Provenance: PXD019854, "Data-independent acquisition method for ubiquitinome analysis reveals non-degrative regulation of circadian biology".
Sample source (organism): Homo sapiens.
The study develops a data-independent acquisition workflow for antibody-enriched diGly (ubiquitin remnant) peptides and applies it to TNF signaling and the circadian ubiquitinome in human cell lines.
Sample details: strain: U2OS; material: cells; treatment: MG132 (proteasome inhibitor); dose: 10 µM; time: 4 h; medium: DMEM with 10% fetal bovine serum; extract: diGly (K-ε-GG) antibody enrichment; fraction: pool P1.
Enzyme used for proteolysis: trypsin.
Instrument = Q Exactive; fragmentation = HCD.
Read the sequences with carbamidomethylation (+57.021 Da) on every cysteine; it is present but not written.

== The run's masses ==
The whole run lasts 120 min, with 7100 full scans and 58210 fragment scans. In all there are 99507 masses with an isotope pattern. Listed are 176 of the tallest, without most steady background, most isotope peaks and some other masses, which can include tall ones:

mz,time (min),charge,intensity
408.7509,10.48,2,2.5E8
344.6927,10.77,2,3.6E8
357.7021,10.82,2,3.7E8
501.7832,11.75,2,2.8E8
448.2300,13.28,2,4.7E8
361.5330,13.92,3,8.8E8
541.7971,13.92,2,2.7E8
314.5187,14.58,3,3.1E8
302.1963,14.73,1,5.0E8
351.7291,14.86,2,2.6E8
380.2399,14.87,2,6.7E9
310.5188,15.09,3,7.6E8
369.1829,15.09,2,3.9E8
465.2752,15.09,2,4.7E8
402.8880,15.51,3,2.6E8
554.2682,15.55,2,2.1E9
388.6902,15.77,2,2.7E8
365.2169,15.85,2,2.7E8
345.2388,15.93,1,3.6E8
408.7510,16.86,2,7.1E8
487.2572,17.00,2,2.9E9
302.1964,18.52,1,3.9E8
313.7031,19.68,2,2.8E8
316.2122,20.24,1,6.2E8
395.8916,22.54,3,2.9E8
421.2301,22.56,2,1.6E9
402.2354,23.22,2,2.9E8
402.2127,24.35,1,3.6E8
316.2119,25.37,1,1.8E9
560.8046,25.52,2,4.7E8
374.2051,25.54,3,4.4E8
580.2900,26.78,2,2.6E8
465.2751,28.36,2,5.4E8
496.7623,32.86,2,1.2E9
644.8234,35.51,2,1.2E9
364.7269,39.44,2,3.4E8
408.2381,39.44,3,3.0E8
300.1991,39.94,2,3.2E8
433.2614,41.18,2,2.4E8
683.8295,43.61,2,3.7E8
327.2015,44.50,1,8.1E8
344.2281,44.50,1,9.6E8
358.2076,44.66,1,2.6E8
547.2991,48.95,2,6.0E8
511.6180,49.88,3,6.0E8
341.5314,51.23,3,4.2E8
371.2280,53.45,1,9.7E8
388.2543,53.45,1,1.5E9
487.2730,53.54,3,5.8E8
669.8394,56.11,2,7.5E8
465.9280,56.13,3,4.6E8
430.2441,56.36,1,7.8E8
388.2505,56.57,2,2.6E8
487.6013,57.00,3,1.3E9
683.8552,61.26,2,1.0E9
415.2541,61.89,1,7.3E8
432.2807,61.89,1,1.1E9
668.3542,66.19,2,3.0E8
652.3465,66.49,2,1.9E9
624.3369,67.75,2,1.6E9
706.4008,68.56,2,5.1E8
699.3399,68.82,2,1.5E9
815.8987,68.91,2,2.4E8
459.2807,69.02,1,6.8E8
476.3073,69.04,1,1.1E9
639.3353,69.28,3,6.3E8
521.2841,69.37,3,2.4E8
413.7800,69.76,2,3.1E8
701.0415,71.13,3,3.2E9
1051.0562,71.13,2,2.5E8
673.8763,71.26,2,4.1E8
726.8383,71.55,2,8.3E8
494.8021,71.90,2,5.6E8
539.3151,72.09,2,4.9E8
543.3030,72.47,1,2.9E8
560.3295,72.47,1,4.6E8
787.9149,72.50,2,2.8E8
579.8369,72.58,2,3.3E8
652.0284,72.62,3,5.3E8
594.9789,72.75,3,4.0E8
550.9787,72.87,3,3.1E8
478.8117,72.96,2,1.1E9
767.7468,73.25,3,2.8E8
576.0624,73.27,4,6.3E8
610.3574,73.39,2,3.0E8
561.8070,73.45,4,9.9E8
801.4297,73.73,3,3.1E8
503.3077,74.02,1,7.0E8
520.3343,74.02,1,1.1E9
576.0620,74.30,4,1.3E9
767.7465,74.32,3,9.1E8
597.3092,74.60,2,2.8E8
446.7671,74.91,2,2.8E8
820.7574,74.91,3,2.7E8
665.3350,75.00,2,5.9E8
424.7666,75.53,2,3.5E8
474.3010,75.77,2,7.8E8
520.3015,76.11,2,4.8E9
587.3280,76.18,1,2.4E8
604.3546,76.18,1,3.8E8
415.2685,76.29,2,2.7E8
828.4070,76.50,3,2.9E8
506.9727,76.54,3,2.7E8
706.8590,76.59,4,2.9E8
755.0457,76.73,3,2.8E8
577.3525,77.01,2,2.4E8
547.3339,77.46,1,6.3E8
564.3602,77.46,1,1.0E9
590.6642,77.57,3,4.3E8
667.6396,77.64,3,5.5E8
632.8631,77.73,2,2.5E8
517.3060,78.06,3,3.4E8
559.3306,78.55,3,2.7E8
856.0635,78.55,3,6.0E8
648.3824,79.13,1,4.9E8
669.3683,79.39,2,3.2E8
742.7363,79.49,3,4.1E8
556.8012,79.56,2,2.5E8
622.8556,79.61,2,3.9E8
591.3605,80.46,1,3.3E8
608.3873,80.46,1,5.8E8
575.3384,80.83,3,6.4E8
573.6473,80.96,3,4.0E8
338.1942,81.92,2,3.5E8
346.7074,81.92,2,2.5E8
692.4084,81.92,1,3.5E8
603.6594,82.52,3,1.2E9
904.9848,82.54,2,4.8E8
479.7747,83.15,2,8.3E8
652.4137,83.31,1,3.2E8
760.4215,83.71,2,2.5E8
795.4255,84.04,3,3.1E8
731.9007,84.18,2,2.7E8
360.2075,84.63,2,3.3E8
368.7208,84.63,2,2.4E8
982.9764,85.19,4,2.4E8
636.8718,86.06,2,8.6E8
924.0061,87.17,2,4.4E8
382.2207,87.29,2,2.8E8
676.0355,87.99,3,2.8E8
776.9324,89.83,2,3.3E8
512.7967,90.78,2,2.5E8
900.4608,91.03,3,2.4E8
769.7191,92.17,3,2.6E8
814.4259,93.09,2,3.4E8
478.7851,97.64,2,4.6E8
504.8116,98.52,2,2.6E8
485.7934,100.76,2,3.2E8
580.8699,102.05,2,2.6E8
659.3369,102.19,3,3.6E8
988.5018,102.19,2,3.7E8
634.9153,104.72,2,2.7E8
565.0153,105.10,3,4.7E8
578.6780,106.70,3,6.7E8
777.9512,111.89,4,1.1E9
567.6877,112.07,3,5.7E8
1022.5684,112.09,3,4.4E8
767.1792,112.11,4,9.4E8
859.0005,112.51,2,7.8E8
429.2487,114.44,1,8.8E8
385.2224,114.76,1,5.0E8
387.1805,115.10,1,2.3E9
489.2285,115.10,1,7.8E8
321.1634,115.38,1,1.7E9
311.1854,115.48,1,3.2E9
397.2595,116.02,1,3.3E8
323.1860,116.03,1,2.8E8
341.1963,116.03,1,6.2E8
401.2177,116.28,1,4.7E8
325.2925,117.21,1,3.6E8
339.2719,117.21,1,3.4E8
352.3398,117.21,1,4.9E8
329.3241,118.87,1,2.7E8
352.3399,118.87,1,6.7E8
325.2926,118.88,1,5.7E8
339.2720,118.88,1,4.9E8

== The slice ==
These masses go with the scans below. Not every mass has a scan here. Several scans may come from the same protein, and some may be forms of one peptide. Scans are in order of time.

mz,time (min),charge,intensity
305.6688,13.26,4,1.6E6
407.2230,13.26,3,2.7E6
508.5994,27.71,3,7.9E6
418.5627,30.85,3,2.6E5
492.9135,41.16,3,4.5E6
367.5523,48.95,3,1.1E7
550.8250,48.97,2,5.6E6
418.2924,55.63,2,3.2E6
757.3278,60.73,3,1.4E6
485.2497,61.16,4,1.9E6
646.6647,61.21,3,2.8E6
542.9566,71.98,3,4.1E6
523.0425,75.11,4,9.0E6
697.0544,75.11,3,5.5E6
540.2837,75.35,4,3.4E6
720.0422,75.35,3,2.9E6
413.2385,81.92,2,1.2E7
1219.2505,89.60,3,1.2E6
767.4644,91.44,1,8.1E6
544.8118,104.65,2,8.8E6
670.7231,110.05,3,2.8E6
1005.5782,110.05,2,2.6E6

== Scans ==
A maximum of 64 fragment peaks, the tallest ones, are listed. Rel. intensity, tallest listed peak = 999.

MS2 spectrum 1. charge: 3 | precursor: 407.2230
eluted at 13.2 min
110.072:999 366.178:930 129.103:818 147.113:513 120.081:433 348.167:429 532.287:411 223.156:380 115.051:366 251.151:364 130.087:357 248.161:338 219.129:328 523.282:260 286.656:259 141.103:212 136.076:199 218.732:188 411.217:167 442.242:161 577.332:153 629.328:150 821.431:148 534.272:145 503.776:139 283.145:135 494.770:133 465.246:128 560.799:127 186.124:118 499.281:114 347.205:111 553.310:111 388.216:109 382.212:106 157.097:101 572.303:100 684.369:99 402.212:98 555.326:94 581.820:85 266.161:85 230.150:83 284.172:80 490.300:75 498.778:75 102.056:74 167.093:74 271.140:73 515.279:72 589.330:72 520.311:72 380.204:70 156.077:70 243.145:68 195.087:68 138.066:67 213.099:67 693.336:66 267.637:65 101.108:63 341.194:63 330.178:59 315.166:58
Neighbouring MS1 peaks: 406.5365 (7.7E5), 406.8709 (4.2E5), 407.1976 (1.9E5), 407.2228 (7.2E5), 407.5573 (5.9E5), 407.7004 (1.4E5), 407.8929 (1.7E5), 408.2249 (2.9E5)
Ion assignments:
m/z 147.113: y1
m/z 284.172: y2
m/z 341.194: y3
m/z 442.242: y4
m/z 555.326: y5
m/z 684.369: y6
m/z 821.431: y7
m/z 411.217: y7²⁺
m/z 532.287: y8²⁺
m/z 560.799: y9²⁺
m/z 157.097: b2
m/z 130.087: y1-NH3
m/z 266.161: y2-H2O
m/z 402.212: y7-H2O²⁺
m/z 523.282: y8-H2O²⁺
m/z 382.212: b3-NH3
m/z 129.103: a2
m/z 101.108: imm. K
m/z 102.056: imm. E
m/z 110.072: imm. H
Suggested sequence: VGK(gg)HELTGHK
How sure: confident

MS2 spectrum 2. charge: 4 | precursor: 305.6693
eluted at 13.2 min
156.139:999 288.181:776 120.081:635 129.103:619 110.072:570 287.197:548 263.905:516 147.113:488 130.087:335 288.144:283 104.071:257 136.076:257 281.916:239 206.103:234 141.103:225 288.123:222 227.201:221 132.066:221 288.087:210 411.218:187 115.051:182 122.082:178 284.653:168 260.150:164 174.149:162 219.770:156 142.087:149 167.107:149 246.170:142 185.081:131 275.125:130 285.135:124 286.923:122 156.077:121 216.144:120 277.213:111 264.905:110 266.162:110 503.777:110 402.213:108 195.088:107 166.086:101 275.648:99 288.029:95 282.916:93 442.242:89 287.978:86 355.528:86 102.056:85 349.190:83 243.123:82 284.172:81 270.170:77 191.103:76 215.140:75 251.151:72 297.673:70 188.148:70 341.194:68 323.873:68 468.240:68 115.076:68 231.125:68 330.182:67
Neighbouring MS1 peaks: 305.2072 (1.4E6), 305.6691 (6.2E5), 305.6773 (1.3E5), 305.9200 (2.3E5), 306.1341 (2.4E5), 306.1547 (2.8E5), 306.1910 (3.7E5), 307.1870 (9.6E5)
The same neutral mass as scan 1, at another charge and at about the same time. Recurring here: that scan's y1, y2, y3, y4 and y7²⁺.
Ion assignments:
m/z 147.113: y1
m/z 284.172: y2
m/z 341.194: y3
m/z 442.242: y4
m/z 411.218: y7²⁺
m/z 130.087: y1-NH3
m/z 266.162: y2-H2O
m/z 402.213: y7-H2O²⁺
m/z 129.103: a2
m/z 102.056: imm. E
m/z 110.072: imm. H
Suggested sequence: VGK(gg)HELTGHK
How sure: confident

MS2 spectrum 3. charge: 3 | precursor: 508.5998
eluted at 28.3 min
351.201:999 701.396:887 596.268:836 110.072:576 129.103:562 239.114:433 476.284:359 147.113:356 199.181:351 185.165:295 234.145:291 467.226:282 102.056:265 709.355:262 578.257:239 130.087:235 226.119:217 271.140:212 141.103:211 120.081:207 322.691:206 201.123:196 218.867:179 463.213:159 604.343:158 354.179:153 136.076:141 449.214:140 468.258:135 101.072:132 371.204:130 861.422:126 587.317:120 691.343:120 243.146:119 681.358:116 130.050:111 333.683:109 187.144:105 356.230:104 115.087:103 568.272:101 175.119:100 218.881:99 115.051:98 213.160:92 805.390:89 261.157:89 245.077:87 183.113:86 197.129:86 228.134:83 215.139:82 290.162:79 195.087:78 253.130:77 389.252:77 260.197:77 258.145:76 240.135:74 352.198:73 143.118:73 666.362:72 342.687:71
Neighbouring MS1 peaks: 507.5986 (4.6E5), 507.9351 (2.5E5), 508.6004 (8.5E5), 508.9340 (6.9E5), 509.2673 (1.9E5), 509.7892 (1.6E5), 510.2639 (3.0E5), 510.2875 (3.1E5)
Ion assignments:
m/z 147.113: y1
m/z 234.145: y2
m/z 476.284: y3
m/z 604.343: y4
m/z 701.396: y5
m/z 351.201: y5²⁺
m/z 239.114: b2
m/z 352.198: b3
m/z 467.226: b4
m/z 596.268: b5
m/z 709.355: b6
m/z 129.103: y1-H2O
m/z 130.087: y1-NH3
m/z 587.317: y4-NH3
m/z 342.687: y5-NH3²⁺
m/z 449.214: b4-H2O
m/z 578.257: b5-H2O
m/z 691.343: b6-H2O
m/z 805.390: b7-H2O
m/z 568.272: a5
m/z 681.358: a6
m/z 187.144: int TL-CO
m/z 197.129: int TL-H2O
m/z 215.139: int TL
m/z 226.119: int PQ
m/z 228.134: int LN
m/z 245.077: int DE
m/z 371.204: int QK(gg)
m/z 468.258: int PQK(gg)
m/z 101.072: imm. Q
m/z 102.056: imm. E
m/z 110.072: imm. H
Suggested sequence: HTLDELNPQK(gg)SK
How sure: confident

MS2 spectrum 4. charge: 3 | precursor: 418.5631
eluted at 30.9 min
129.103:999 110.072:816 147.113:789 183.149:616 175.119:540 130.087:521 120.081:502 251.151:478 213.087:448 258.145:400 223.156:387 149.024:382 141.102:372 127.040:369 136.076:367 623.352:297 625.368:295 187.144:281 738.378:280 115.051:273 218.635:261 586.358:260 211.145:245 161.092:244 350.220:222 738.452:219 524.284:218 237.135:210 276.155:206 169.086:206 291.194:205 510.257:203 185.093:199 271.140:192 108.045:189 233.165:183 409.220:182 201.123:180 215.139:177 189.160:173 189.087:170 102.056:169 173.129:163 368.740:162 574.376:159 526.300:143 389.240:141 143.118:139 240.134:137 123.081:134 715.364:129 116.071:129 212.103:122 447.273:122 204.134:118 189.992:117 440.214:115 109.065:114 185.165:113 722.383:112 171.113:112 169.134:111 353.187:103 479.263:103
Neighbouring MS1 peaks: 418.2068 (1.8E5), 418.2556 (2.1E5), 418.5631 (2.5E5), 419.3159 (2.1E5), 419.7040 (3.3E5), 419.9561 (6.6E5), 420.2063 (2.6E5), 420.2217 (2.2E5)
Ion assignments:
m/z 147.113: y1
m/z 276.155: y2
m/z 510.257: y4
m/z 189.087: b2
m/z 129.103: y1-H2O
m/z 130.087: y1-NH3
m/z 258.145: y2-H2O
m/z 161.092: a2
m/z 102.056: imm. E
m/z 136.076: imm. Y
Suggested sequence: TSTLVK(gg)YAEK
How sure: likely

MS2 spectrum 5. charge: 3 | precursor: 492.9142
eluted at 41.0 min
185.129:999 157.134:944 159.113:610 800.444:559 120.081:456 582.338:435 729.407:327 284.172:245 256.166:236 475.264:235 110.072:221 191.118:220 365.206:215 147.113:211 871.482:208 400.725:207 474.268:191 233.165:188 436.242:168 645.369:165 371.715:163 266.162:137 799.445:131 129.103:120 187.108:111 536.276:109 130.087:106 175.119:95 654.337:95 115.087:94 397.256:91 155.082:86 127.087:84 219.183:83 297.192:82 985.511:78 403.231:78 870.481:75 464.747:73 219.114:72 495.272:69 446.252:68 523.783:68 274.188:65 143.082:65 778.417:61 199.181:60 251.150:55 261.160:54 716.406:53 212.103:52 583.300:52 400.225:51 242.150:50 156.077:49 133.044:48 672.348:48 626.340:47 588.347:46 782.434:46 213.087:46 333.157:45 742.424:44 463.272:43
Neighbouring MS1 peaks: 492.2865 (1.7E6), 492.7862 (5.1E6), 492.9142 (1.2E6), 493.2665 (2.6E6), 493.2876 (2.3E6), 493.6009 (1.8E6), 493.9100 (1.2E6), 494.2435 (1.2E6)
Ion assignments:
m/z 175.119: y1
m/z 274.188: y2
m/z 403.231: y3
m/z 645.369: y4
m/z 716.406: y5
m/z 464.747: y7²⁺
m/z 985.511: y8
m/z 261.160: b2
m/z 233.165: a2
m/z 120.081: imm. F
m/z 133.044: imm. C(cam)
Suggested sequence: LFACGPDAK(gg)EVR
How sure: probable
Likely interfering peptide: LAAFGQLHK, 2+, precursor 492.79. Ions: y1 147.113, b2 185.129, b3 256.166, y2 284.172, y3 397.256, y5 582.338, y6 729.407, y7 800.444, y8 871.482

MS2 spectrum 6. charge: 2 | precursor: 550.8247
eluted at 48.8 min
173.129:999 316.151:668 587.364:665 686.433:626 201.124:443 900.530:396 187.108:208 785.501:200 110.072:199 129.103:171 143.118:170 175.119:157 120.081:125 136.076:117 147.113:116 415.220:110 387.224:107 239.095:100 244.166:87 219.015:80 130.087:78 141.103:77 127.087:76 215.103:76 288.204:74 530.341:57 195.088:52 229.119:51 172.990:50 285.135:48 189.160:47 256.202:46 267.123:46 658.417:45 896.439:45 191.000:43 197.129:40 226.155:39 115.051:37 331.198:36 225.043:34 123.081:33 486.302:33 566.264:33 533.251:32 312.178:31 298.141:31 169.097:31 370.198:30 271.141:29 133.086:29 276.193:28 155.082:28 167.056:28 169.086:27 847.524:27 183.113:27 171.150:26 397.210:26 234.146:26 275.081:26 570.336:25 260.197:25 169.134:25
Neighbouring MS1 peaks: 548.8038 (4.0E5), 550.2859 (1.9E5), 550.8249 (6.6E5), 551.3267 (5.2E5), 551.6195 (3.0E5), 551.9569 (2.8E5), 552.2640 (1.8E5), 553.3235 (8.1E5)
Ion assignments:
m/z 175.119: y1
m/z 288.204: y2
m/z 530.341: y3
m/z 587.364: y4
m/z 686.433: y5
m/z 785.501: y6
m/z 900.530: y7
m/z 201.124: b2
m/z 316.151: b3
m/z 415.220: b4
m/z 570.336: y4-NH3
m/z 183.113: b2-H2O
m/z 298.141: b3-H2O
m/z 397.210: b4-H2O
m/z 173.129: a2
m/z 387.224: a4
m/z 187.108: int DV-CO
m/z 215.103: int DV
m/z 229.119: int LD
Suggested sequence: SLDVVGK(gg)IR
How sure: confident

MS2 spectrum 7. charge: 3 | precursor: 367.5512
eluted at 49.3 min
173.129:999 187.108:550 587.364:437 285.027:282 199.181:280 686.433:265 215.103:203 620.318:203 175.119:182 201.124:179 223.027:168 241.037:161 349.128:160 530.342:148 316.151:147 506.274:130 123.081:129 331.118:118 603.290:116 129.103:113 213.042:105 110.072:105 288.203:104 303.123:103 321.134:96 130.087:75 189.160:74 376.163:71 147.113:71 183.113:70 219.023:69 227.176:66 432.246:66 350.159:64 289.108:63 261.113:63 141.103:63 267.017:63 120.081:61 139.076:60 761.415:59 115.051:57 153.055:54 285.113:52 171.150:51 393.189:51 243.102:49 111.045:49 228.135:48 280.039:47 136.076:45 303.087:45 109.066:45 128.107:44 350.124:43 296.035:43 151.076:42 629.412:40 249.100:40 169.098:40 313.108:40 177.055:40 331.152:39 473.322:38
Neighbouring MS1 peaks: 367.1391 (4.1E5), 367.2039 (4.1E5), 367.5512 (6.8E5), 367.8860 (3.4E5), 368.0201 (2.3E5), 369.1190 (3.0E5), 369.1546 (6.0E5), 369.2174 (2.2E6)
Same neutral mass as scan 6, in a different charge state and at about the same time. Shared peaks include scan 6's b2, b3, y1, y2, y3, y4 and y5.
Ion assignments:
m/z 175.119: y1
m/z 288.203: y2
m/z 530.342: y3
m/z 587.364: y4
m/z 686.433: y5
m/z 201.124: b2
m/z 316.151: b3
m/z 183.113: b2-H2O
m/z 173.129: a2
Suggested sequence: SLDVVGK(gg)IR
How sure: confident

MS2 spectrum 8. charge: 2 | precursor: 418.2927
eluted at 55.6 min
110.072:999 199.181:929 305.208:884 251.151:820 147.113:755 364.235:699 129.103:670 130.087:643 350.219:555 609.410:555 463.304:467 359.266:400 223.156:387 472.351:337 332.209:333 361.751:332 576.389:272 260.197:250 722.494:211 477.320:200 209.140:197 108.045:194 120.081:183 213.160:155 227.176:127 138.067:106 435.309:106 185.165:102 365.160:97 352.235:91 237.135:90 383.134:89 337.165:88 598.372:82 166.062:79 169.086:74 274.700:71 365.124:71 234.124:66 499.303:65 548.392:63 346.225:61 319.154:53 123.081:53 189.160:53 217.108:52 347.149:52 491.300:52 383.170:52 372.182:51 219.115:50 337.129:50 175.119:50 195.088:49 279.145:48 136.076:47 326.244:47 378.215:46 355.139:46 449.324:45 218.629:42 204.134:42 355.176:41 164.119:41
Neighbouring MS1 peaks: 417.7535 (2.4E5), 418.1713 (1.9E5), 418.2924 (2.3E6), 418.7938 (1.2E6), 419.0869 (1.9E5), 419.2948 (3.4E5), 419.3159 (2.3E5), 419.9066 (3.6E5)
Ion assignments:
m/z 147.113: y1
m/z 260.197: y2
m/z 359.266: y3
m/z 472.351: y4
m/z 609.410: y5
m/z 305.208: y5²⁺
m/z 722.494: y6
m/z 361.751: y6²⁺
m/z 227.176: b2
m/z 364.235: b3
m/z 477.320: b4
m/z 576.389: b5
m/z 129.103: y1-H2O
m/z 130.087: y1-NH3
m/z 346.225: b3-H2O
m/z 199.181: a2
m/z 449.324: a4
m/z 548.392: a5
m/z 185.165: int IV-CO
m/z 213.160: int IV
m/z 223.156: int LH-CO
m/z 251.151: int LH
m/z 326.244: int IVI
m/z 350.219: int HIV
m/z 463.304: int LHIV
m/z 110.072: imm. H
Suggested sequence: ILHIVIK
How sure: confident

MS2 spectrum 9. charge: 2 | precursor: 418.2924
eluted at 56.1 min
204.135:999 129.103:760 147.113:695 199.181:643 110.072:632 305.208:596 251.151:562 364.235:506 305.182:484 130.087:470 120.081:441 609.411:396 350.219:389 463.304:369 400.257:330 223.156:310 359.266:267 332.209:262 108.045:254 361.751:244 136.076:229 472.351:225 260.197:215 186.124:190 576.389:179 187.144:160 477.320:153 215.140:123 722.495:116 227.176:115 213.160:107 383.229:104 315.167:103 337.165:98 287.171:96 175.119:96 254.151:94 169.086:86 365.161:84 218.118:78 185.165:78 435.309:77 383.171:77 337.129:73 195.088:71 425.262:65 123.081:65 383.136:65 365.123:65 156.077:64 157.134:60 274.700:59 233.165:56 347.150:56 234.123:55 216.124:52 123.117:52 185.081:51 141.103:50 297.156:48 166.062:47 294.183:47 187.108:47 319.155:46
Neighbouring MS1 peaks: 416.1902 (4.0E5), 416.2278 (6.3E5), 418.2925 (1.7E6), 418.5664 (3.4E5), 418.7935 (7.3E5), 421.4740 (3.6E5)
Same precursor as scan 8. Recurring here: scan 8's y1, y2, y3, y4, y5, y5²⁺, y6 and y6²⁺.
Ion assignments:
m/z 147.113: y1
m/z 260.197: y2
m/z 359.266: y3
m/z 472.351: y4
m/z 609.411: y5
m/z 305.208: y5²⁺
m/z 722.495: y6
m/z 361.751: y6²⁺
m/z 227.176: b2
m/z 364.235: b3
m/z 477.320: b4
m/z 576.389: b5
m/z 129.103: y1-H2O
m/z 130.087: y1-NH3
m/z 199.181: a2
m/z 350.219: int HIV
m/z 463.304: int LHIV
m/z 110.072: imm. H
Suggested sequence: ILHIVIK
How sure: confident

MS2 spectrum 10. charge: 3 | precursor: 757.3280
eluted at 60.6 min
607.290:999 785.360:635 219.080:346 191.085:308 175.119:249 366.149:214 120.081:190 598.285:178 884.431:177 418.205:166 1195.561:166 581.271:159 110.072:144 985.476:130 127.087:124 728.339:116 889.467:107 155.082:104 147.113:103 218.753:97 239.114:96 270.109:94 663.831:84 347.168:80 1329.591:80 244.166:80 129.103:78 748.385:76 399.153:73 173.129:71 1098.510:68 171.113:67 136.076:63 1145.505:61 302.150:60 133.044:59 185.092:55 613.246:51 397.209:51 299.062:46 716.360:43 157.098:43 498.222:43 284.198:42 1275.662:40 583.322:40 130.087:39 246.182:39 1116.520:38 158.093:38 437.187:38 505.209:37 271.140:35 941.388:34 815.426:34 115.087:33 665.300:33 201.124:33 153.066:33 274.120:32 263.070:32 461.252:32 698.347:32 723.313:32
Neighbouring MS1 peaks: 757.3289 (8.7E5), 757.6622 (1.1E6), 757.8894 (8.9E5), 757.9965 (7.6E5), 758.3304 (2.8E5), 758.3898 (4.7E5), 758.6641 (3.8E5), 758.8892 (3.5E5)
Ion assignments:
m/z 175.119: y1
m/z 347.168: y3
m/z 418.205: y4
m/z 581.271: y5
m/z 728.339: y6
m/z 785.360: y7
m/z 884.431: y8
m/z 985.476: y9
m/z 1145.505: y10
m/z 1329.591: y12
m/z 665.300: y12²⁺
m/z 219.080: b2
m/z 366.149: b3
m/z 437.187: b4
m/z 941.388: b7
m/z 158.093: y1-NH3
m/z 155.082: b2-CH4SO
m/z 302.150: b3-CH4SO
m/z 191.085: a2
m/z 129.103: int VG-CO
m/z 157.098: int VG
m/z 173.129: int TV-CO
m/z 185.092: int PS
m/z 201.124: int TV
m/z 263.070: int M(ox)D
m/z 461.252: int FAK(gg)
m/z 505.209: int K(gg)M(ox)D
m/z 120.081: imm. F
m/z 133.044: imm. C(cam)
m/z 136.076: imm. Y
Suggested sequence: M(ox)AFAK(gg)M(ox)DPSCTVGFYAGDR
How sure: confident

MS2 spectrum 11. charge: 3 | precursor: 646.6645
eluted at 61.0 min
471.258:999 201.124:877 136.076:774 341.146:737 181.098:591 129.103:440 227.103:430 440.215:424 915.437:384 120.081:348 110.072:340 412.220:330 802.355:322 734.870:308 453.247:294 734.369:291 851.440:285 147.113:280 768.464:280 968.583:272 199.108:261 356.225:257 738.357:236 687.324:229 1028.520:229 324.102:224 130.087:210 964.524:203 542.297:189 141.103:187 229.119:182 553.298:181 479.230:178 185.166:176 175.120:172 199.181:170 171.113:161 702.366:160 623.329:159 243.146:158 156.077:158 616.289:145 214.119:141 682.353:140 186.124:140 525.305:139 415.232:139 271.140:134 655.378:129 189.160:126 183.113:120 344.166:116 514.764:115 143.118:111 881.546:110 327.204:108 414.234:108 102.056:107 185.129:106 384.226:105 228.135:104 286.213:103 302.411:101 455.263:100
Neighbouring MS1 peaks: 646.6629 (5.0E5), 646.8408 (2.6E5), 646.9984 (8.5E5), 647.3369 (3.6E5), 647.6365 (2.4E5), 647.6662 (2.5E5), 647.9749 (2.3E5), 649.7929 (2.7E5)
Ion assignments:
m/z 147.113: y1
m/z 479.230: y4
m/z 616.289: y5
m/z 687.324: y6
m/z 344.166: y6²⁺
m/z 802.355: y7
m/z 915.437: y8
m/z 1028.520: y9
m/z 514.764: y9²⁺
m/z 734.369: y13²⁺
m/z 229.119: b2
m/z 471.258: b3
m/z 129.103: y1-H2O
m/z 130.087: y1-NH3
m/z 415.232: y4-CH4SO
m/z 623.329: y6-CH4SO
m/z 738.357: y7-CH4SO
m/z 851.440: y8-CH4SO
m/z 964.524: y9-CH4SO
m/z 702.366: y13-CH4SO²⁺
m/z 453.247: b3-H2O
m/z 201.124: a2
m/z 327.204: int NVL
m/z 341.146: int PEN
m/z 440.215: int PENV
m/z 553.298: int PENVL
m/z 102.056: imm. E
m/z 110.072: imm. H
m/z 734.870: y13²⁺ M+1
Suggested sequence: DLK(gg)PENVLLDAHM(ox)NAK
How sure: confident

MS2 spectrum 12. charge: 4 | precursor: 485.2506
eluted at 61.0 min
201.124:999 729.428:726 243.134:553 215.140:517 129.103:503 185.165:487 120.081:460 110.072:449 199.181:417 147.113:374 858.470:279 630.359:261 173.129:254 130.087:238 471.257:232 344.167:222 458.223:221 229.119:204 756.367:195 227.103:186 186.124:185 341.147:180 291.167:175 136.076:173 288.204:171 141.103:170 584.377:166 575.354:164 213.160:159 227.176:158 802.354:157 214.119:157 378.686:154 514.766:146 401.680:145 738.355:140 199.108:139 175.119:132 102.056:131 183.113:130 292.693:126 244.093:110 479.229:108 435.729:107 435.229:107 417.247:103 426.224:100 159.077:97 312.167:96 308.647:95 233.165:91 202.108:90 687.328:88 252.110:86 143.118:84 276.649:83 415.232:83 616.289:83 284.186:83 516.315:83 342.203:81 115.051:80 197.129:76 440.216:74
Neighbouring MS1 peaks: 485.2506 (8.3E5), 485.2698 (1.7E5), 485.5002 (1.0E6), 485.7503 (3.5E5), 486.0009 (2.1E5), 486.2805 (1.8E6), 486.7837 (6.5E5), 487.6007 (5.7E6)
The same neutral mass as scan 11, in a different charge state and at about the same time. The peaks in common include that scan's b3, y1, y4, y5, y6, y6²⁺, y7 and y9²⁺.
Ion assignments:
m/z 147.113: y1
m/z 479.229: y4
m/z 616.289: y5
m/z 308.647: y5²⁺
m/z 687.328: y6
m/z 344.167: y6²⁺
m/z 802.354: y7
m/z 401.680: y7²⁺
m/z 458.223: y8²⁺
m/z 514.766: y9²⁺
m/z 229.119: b2
m/z 471.257: b3
m/z 129.103: y1-H2O
m/z 130.087: y1-NH3
m/z 415.232: y4-CH4SO
m/z 276.649: y5-CH4SO²⁺
m/z 312.167: y6-CH4SO²⁺
m/z 738.355: y7-CH4SO
m/z 426.224: y8-CH4SO²⁺
m/z 201.124: a2
m/z 341.147: int PEN
m/z 342.203: int LLD
m/z 440.216: int PENV
m/z 102.056: imm. E
m/z 110.072: imm. H
Suggested sequence: DLK(gg)PENVLLDAHM(ox)NAK
How sure: confident

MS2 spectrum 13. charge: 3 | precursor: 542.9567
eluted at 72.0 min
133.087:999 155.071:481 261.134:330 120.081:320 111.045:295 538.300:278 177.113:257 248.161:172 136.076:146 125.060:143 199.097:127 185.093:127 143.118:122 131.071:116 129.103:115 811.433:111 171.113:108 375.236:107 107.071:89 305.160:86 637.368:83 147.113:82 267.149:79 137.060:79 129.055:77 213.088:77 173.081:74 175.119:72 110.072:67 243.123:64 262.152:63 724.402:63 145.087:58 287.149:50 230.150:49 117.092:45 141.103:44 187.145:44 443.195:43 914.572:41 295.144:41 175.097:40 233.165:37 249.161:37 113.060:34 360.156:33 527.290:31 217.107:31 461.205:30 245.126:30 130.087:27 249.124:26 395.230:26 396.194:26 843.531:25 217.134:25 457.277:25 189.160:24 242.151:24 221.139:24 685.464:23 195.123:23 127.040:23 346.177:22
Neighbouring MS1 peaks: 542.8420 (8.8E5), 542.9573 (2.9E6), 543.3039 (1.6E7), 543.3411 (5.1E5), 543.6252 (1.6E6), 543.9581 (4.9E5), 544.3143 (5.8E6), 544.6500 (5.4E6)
Ion assignments:
m/z 175.119: y1
m/z 262.152: y2
m/z 375.236: y3
m/z 538.300: y4
m/z 637.368: y5
m/z 724.402: y6
m/z 811.433: y7
m/z 527.290: y8²⁺
m/z 213.088: b2
m/z 360.156: b3
m/z 461.205: b4
m/z 245.126: y2-NH3
m/z 443.195: b4-H2O
m/z 185.093: a2
m/z 346.177: int PFT
m/z 457.277: int TLK(gg)
m/z 120.081: imm. F
m/z 136.076: imm. Y
Suggested sequence: DPFTLK(gg)SSVYLSR
How sure: confident

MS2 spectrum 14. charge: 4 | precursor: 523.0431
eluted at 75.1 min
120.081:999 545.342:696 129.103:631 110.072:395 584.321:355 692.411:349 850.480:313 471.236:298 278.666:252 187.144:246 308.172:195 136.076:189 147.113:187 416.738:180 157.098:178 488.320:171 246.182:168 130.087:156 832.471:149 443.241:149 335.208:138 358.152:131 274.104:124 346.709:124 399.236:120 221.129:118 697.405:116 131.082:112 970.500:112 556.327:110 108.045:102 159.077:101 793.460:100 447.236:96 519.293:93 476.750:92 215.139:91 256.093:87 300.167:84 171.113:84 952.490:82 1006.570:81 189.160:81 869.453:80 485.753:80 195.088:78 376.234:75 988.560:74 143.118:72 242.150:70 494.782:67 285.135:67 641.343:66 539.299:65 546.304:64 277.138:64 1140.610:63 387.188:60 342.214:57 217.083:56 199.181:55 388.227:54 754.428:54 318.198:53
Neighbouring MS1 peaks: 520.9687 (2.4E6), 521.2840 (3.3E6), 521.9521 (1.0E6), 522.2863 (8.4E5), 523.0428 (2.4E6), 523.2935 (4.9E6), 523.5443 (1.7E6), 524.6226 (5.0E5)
Ion assignments:
m/z 147.113: y1
m/z 246.182: y2
m/z 488.320: y3
m/z 545.342: y4
m/z 692.411: y5
m/z 346.709: y5²⁺
m/z 793.460: y6
m/z 850.480: y7
m/z 1006.570: y9
m/z 171.113: b2
m/z 308.172: b3
m/z 471.236: b4
m/z 584.321: b5
m/z 697.405: b6
m/z 754.428: b7
m/z 869.453: b8
m/z 970.500: b9
m/z 485.753: b9²⁺
m/z 1140.610: b11
m/z 129.103: y1-H2O
m/z 130.087: y1-NH3
m/z 388.227: y6-H2O²⁺
m/z 832.471: y7-H2O
m/z 416.738: y7-H2O²⁺
m/z 988.560: y9-H2O
m/z 494.782: y9-H2O²⁺
m/z 952.490: b9-H2O
m/z 476.750: b9-H2O²⁺
m/z 143.118: a2
m/z 443.241: a4
m/z 556.327: a5
m/z 131.082: int GT-CO
m/z 157.098: int GV
m/z 159.077: int GT
m/z 187.144: int TL-CO
m/z 195.088: int GH
m/z 215.139: int TL
m/z 217.083: int DT
m/z 256.093: int GDT-H2O
m/z 274.104: int GDT
m/z 300.167: int GK(gg)
m/z 342.214: int K(gg)V
m/z 358.152: int GHY
m/z 387.188: int LGDT
m/z 399.236: int GK(gg)V
m/z 447.236: int FGK(gg)
m/z 546.304: int FGK(gg)V
m/z 110.072: imm. H
m/z 120.081: imm. F
m/z 136.076: imm. Y
Suggested sequence: IGHYILGDTLGVGTFGK(gg)VK
How sure: confident

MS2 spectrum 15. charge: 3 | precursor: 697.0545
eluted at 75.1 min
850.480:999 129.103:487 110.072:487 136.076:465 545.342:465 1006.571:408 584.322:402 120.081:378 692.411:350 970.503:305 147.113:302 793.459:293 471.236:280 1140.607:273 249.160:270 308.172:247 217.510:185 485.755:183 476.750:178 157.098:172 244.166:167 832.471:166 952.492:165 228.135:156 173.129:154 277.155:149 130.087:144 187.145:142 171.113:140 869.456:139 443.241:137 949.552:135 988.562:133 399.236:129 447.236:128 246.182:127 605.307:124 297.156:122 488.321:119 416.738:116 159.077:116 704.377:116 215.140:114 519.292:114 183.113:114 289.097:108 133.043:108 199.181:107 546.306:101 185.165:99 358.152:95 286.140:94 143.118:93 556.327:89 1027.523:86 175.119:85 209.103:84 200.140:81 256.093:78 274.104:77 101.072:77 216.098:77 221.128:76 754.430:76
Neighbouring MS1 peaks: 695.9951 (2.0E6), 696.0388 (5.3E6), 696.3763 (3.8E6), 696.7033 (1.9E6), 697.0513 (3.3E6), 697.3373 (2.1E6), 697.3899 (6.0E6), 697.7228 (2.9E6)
The same neutral mass as scan 14, at another charge and at about the same time. Recurring here: that scan's y1, y2, y3, y4, y5, y6, y7 and y9.
Ion assignments:
m/z 147.113: y1
m/z 246.182: y2
m/z 488.321: y3
m/z 545.342: y4
m/z 692.411: y5
m/z 793.459: y6
m/z 850.480: y7
m/z 949.552: y8
m/z 1006.571: y9
m/z 171.113: b2
m/z 308.172: b3
m/z 471.236: b4
m/z 584.322: b5
m/z 754.430: b7
m/z 869.456: b8
m/z 970.503: b9
m/z 485.755: b9²⁺
m/z 1140.607: b11
m/z 129.103: y1-H2O
m/z 130.087: y1-NH3
m/z 832.471: y7-H2O
m/z 416.738: y7-H2O²⁺
m/z 988.562: y9-H2O
m/z 952.492: b9-H2O
m/z 476.750: b9-H2O²⁺
m/z 143.118: a2
m/z 443.241: a4
m/z 556.327: a5
m/z 157.098: int GV
m/z 159.077: int GT
m/z 187.145: int TL-CO
m/z 215.140: int TL
m/z 249.160: int YI-CO
m/z 256.093: int GDT-H2O
m/z 274.104: int GDT
m/z 277.155: int YI
m/z 286.140: int LGD
m/z 358.152: int GHY
m/z 399.236: int GK(gg)V
m/z 447.236: int FGK(gg)
m/z 546.306: int FGK(gg)V
m/z 110.072: imm. H
m/z 120.081: imm. F
m/z 136.076: imm. Y
Suggested sequence: IGHYILGDTLGVGTFGK(gg)VK
How sure: confident

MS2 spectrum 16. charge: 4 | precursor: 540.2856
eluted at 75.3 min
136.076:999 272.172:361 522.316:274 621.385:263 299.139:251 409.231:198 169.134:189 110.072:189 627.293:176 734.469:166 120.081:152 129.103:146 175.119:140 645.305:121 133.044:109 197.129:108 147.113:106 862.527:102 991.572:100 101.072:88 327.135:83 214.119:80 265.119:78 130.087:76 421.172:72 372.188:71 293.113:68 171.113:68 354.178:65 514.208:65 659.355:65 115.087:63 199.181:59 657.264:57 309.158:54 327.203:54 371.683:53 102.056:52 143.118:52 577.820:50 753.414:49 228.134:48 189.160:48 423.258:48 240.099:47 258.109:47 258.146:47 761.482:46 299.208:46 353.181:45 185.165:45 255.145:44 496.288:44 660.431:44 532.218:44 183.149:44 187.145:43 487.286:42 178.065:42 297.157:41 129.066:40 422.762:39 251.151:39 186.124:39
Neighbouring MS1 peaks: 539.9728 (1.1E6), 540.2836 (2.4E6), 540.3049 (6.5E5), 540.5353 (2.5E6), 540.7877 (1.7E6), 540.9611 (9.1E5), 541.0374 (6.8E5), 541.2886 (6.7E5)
Ion assignments:
m/z 175.119: y1
m/z 272.172: y2
m/z 409.231: y3
m/z 522.316: y4
m/z 621.385: y5
m/z 734.469: y6
m/z 862.527: y7
m/z 991.572: y8
m/z 496.288: y8²⁺
m/z 577.820: y9²⁺
m/z 659.355: y10²⁺
m/z 372.188: b2
m/z 532.218: b3
m/z 645.305: b4
m/z 371.683: b5²⁺
m/z 255.145: y2-NH3
m/z 423.258: y7-NH3²⁺
m/z 487.286: y8-H2O²⁺
m/z 354.178: b2-H2O
m/z 514.208: b3-H2O
m/z 627.293: b4-H2O
m/z 102.056: a1
m/z 169.134: int PV-CO
m/z 197.129: int PV
m/z 240.099: int EQ-H2O
m/z 251.151: int LH
m/z 258.109: int EQ
m/z 265.119: int YE-CO
m/z 293.113: int YE
m/z 299.139: int YY-CO
m/z 327.135: int YY
m/z 421.172: int YEQ
m/z 101.072: imm. Q
m/z 110.072: imm. H
m/z 133.044: imm. C(cam)
m/z 136.076: imm. Y
Suggested sequence: EK(gg)CLPVYYEQLVLHPR
How sure: confident

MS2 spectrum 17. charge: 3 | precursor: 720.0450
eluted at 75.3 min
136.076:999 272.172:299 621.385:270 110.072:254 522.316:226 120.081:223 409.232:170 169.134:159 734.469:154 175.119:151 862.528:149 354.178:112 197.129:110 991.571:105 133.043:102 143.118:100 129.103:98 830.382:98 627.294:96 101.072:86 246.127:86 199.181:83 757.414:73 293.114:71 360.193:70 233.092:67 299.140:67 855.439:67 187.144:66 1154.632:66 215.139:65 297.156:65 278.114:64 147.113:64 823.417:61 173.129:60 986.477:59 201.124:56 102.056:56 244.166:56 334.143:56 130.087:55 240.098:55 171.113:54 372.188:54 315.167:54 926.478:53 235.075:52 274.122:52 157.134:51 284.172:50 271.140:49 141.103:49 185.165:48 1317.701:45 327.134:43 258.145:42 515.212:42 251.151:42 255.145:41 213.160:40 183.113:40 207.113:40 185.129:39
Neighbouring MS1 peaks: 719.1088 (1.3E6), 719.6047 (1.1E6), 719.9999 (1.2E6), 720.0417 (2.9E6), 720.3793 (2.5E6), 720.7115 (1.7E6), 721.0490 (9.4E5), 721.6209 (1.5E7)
The same neutral mass as scan 16, at another charge and at about the same time. Shared peaks include scan 16's y1, y2, y3, y4, y5, y6, y7 and y8.
Ion assignments:
m/z 175.119: y1
m/z 272.172: y2
m/z 409.232: y3
m/z 522.316: y4
m/z 621.385: y5
m/z 734.469: y6
m/z 862.528: y7
m/z 991.571: y8
m/z 1154.632: y9
m/z 1317.701: y10
m/z 757.414: y12²⁺
m/z 372.188: b2
m/z 255.145: y2-NH3
m/z 354.178: b2-H2O
m/z 627.294: b4-H2O
m/z 823.417: b6-H2O
m/z 986.477: b7-H2O
m/z 102.056: a1
m/z 169.134: int PV-CO
m/z 185.165: int LV-CO
m/z 197.129: int PV
m/z 213.160: int LV
m/z 246.127: int CL-CO
m/z 251.151: int LH
m/z 274.122: int CL
m/z 293.114: int YE
m/z 299.140: int YY-CO
m/z 327.134: int YY
m/z 360.193: int PVY
m/z 101.072: imm. Q
m/z 110.072: imm. H
m/z 133.043: imm. C(cam)
m/z 136.076: imm. Y
Suggested sequence: EK(gg)CLPVYYEQLVLHPR
How sure: confident

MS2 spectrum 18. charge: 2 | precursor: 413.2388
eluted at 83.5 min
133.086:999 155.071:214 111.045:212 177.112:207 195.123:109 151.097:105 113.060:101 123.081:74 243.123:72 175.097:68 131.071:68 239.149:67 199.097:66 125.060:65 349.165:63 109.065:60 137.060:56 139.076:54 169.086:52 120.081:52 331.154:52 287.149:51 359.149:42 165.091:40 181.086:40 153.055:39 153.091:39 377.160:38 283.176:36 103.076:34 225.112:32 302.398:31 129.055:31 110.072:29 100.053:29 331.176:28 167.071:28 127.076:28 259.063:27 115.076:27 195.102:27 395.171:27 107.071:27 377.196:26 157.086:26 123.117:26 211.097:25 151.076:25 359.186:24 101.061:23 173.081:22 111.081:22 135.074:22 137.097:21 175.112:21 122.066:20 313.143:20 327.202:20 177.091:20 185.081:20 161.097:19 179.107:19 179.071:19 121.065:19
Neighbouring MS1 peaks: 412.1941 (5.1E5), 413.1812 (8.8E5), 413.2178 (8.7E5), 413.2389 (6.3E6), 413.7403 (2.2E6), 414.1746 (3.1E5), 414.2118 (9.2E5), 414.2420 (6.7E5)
Ion assignments: none made
Suggested sequence: unknown

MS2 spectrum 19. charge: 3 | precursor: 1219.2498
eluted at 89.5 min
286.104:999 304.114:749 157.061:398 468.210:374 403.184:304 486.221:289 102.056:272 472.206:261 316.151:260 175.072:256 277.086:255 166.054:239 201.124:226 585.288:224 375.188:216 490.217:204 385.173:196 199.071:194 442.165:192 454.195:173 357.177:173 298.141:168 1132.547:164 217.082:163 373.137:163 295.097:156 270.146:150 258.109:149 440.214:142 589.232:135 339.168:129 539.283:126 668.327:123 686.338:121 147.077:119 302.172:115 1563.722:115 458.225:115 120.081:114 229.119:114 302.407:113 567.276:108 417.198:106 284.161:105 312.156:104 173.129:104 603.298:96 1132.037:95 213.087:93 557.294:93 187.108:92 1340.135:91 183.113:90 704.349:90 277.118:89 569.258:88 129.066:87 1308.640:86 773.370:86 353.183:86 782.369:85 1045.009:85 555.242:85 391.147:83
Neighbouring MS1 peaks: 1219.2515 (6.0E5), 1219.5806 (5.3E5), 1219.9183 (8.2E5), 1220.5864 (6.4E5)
Ion assignments:
m/z 166.054: y1
m/z 295.097: y2
m/z 442.165: y3
m/z 589.232: y4
m/z 1563.722: y13
m/z 782.369: y13²⁺
m/z 1045.009: y18²⁺
m/z 1132.037: y20²⁺
m/z 1340.135: y24²⁺
m/z 175.072: b2
m/z 304.114: b3
m/z 403.184: b4
m/z 490.217: b5
m/z 603.298: b6
m/z 704.349: b7
m/z 277.086: y2-H2O
m/z 157.061: b2-H2O
m/z 286.104: b3-H2O
m/z 385.173: b4-H2O
m/z 472.206: b5-H2O
m/z 585.288: b6-H2O
m/z 686.338: b7-H2O
m/z 773.370: b8-H2O
m/z 147.077: a2
m/z 375.188: a4
m/z 173.129: int SL-CO
m/z 183.113: int SL-H2O
m/z 187.108: int VS
m/z 199.071: int SE-H2O
m/z 201.124: int SL
m/z 217.082: int SE
m/z 229.119: int EV
m/z 277.118: int EF
m/z 284.161: int SPV
m/z 298.141: int SEV-H2O
m/z 302.172: int SLT
m/z 312.156: int PVD
m/z 316.151: int SEV
m/z 417.198: int TSLD
m/z 102.056: imm. E
m/z 120.081: imm. F
m/z 1132.547: y20²⁺ M+1
Suggested sequence: SSEVSLTSSVTSLDSSPVDLTPRPGSHTIEFFEM(ox)
How sure: probable

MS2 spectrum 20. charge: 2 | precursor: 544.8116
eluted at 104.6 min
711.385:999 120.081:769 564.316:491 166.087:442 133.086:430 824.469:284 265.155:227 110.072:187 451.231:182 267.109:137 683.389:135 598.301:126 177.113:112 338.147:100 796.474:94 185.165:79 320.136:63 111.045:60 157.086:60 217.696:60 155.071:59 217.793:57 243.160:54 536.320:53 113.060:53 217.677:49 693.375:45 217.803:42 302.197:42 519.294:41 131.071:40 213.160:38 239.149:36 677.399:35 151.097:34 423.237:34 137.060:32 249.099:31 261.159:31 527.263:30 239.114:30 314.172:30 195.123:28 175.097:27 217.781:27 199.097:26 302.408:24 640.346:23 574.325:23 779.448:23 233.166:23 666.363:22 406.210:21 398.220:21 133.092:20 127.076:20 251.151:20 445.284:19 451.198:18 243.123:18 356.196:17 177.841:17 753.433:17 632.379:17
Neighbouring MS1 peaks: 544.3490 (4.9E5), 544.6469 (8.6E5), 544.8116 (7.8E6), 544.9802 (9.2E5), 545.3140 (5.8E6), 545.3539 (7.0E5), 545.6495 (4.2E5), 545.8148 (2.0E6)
Ion assignments:
m/z 166.087: y1
m/z 265.155: y2
m/z 267.109: b2
m/z 338.147: b3
m/z 451.231: b4
m/z 564.316: b5
m/z 711.385: b6
m/z 356.196: b6²⁺
m/z 824.469: b7
m/z 249.099: b2-H2O
m/z 320.136: b3-H2O
m/z 693.375: b6-H2O
m/z 239.114: a2
m/z 423.237: a4
m/z 536.320: a5
m/z 683.389: a6
m/z 796.474: a7
m/z 185.165: int LV-CO
m/z 213.160: int LV
m/z 233.166: int LF-CO
m/z 261.159: int LF
m/z 314.172: int EAL
m/z 445.284: int ALLF
m/z 110.072: imm. H
m/z 120.081: imm. F
Suggested sequence: HEALLFLVF
How sure: confident

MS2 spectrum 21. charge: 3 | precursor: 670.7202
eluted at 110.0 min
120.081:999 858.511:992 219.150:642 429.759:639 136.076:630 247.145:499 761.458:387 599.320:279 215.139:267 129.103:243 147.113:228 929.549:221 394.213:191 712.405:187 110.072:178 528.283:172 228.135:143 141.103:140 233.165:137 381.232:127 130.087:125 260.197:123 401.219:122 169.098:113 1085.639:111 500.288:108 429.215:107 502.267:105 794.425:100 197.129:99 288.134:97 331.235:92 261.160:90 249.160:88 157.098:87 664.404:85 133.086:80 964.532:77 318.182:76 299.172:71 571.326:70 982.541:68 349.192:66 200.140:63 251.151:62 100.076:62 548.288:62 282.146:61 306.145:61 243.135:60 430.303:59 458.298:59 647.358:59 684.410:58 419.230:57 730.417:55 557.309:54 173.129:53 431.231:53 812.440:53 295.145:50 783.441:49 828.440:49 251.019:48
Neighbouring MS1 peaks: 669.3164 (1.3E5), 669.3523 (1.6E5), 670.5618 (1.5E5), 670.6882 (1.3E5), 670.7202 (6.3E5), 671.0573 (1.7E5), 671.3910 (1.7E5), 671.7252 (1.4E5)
Ion assignments:
m/z 147.113: y1
m/z 260.197: y2
m/z 331.235: y3
m/z 430.303: y4
m/z 664.404: y6
m/z 761.458: y7
m/z 381.232: y7²⁺
m/z 858.511: y8
m/z 429.759: y8²⁺
m/z 929.549: y9
m/z 1085.639: y11
m/z 247.145: b2
m/z 394.213: b3
m/z 812.440: b7
m/z 982.541: b9
m/z 129.103: y1-H2O
m/z 130.087: y1-NH3
m/z 647.358: b6-H2O
m/z 794.425: b7-H2O
m/z 964.532: b9-H2O
m/z 219.150: a2
m/z 141.103: int AP-CO
m/z 157.098: int GV
m/z 169.098: int AP
m/z 228.135: int GVA
m/z 233.165: int FI-CO
m/z 261.160: int FI
m/z 282.146: int PPS
m/z 288.134: int GTF-H2O
m/z 295.145: int FF
m/z 306.145: int GTF
m/z 318.182: int FIG
m/z 419.230: int FIGT
m/z 429.215: int PPSF
m/z 431.231: int PSFV
m/z 502.267: int PSFVA
m/z 528.283: int PPSFV
m/z 599.320: int PPSFVA
m/z 120.081: imm. F
Suggested sequence: VFFIGTFLGVAPPSFVAIK
How sure: confident

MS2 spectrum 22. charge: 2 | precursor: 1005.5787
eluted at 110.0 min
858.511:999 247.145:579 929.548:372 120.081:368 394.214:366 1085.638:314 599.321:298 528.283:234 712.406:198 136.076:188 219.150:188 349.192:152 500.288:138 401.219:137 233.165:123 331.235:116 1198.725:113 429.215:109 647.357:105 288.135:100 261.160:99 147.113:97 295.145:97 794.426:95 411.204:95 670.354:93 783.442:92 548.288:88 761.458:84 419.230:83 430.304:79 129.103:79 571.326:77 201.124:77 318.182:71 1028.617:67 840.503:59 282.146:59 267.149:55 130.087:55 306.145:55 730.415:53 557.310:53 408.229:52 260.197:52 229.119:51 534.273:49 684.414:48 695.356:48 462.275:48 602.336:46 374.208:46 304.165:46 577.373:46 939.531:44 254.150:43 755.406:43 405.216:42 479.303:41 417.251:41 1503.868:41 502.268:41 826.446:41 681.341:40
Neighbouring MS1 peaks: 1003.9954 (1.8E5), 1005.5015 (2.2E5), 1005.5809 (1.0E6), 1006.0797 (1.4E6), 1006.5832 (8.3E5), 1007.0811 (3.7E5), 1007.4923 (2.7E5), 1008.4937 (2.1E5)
Same neutral mass as scan 21, in a different charge state and at about the same time. The peaks in common include scan 21's y1, y2, y3, y4, y7, y8, y9 and y11.
Ion assignments:
m/z 147.113: y1
m/z 260.197: y2
m/z 331.235: y3
m/z 430.304: y4
m/z 577.373: y5
m/z 761.458: y7
m/z 858.511: y8
m/z 929.548: y9
m/z 1028.617: y10
m/z 1085.638: y11
m/z 1198.725: y12
m/z 1503.868: y15
m/z 247.145: b2
m/z 394.214: b3
m/z 129.103: y1-H2O
m/z 130.087: y1-NH3
m/z 840.503: y8-H2O
m/z 647.357: b6-H2O
m/z 794.426: b7-H2O
m/z 219.150: a2
m/z 233.165: int FI-CO
m/z 261.160: int FI
m/z 267.149: int FF-CO
m/z 282.146: int PPS
m/z 288.135: int GTF-H2O
m/z 295.145: int FF
m/z 306.145: int GTF
m/z 318.182: int FIG
m/z 405.216: int SFVA
m/z 408.229: int FFI
m/z 417.251: int FLGV
m/z 419.230: int FIGT
m/z 429.215: int PPSF
m/z 502.268: int PSFVA
m/z 528.283: int PPSFV
m/z 599.321: int PPSFVA
m/z 120.081: imm. F
Suggested sequence: VFFIGTFLGVAPPSFVAIK
How sure: confident

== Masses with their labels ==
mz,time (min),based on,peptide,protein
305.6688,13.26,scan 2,VGK(gg)HELTGHK,PRKAA1
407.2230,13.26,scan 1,VGK(gg)HELTGHK,PRKAA1
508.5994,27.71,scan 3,HTLDELNPQK(gg)SK,PRKAA1
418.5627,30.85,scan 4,TSTLVK(gg)YAEK (uncertain),"FBH1, if the peptide is right"
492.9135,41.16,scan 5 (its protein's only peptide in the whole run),LFACGPDAK(gg)EVR,SLC40A1 (rests on one peptide)
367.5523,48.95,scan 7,SLDVVGK(gg)IR,PRKAA1
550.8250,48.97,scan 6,SLDVVGK(gg)IR,PRKAA1
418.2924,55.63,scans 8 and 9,ILHIVIK,DNAJB5
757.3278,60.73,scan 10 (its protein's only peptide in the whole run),M(ox)AFAK(gg)M(ox)DPSCTVGFYAGDR,ATG4D (rests on one peptide)
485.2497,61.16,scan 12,DLK(gg)PENVLLDAHM(ox)NAK,PRKAA1 (or a close relative)
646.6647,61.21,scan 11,DLK(gg)PENVLLDAHM(ox)NAK,PRKAA1 (or a close relative)
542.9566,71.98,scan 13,DPFTLK(gg)SSVYLSR,TPST2
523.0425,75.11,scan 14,IGHYILGDTLGVGTFGK(gg)VK,PRKAA1
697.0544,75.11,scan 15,IGHYILGDTLGVGTFGK(gg)VK,PRKAA1
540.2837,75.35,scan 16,EK(gg)CLPVYYEQLVLHPR,TPST2
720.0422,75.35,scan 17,EK(gg)CLPVYYEQLVLHPR,TPST2
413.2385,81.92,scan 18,not assigned,-
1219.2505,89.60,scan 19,SSEVSLTSSVTSLDSSPVDLTPRPGSHTIEFFEM(ox),PRKAA1
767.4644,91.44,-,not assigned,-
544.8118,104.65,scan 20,HEALLFLVF,FBH1
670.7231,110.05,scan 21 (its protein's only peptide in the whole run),VFFIGTFLGVAPPSFVAIK,TMEM41B (rests on one peptide)
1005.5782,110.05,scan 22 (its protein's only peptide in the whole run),VFFIGTFLGVAPPSFVAIK,TMEM41B (rests on one peptide)

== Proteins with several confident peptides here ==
- Scans 1, 2, 3, 6, 7, 11, 12, 14, 15 and 19: 6 peptides of 5'-AMP-activated protein kinase catalytic subunit alpha-1 (PRKAA1, Q13131). These scans cover residues 24-52, 65-73, 150-165, 387-398 and 516-549 of its 559 residues. 1 of the peptides could also come from a close relative.
- Scans 13, 16 and 17: 2 peptides of Protein-tyrosine sulfotransferase 2 (TPST2, O60704). These scans cover residues 159-171 and 231-246 of its 377 residues.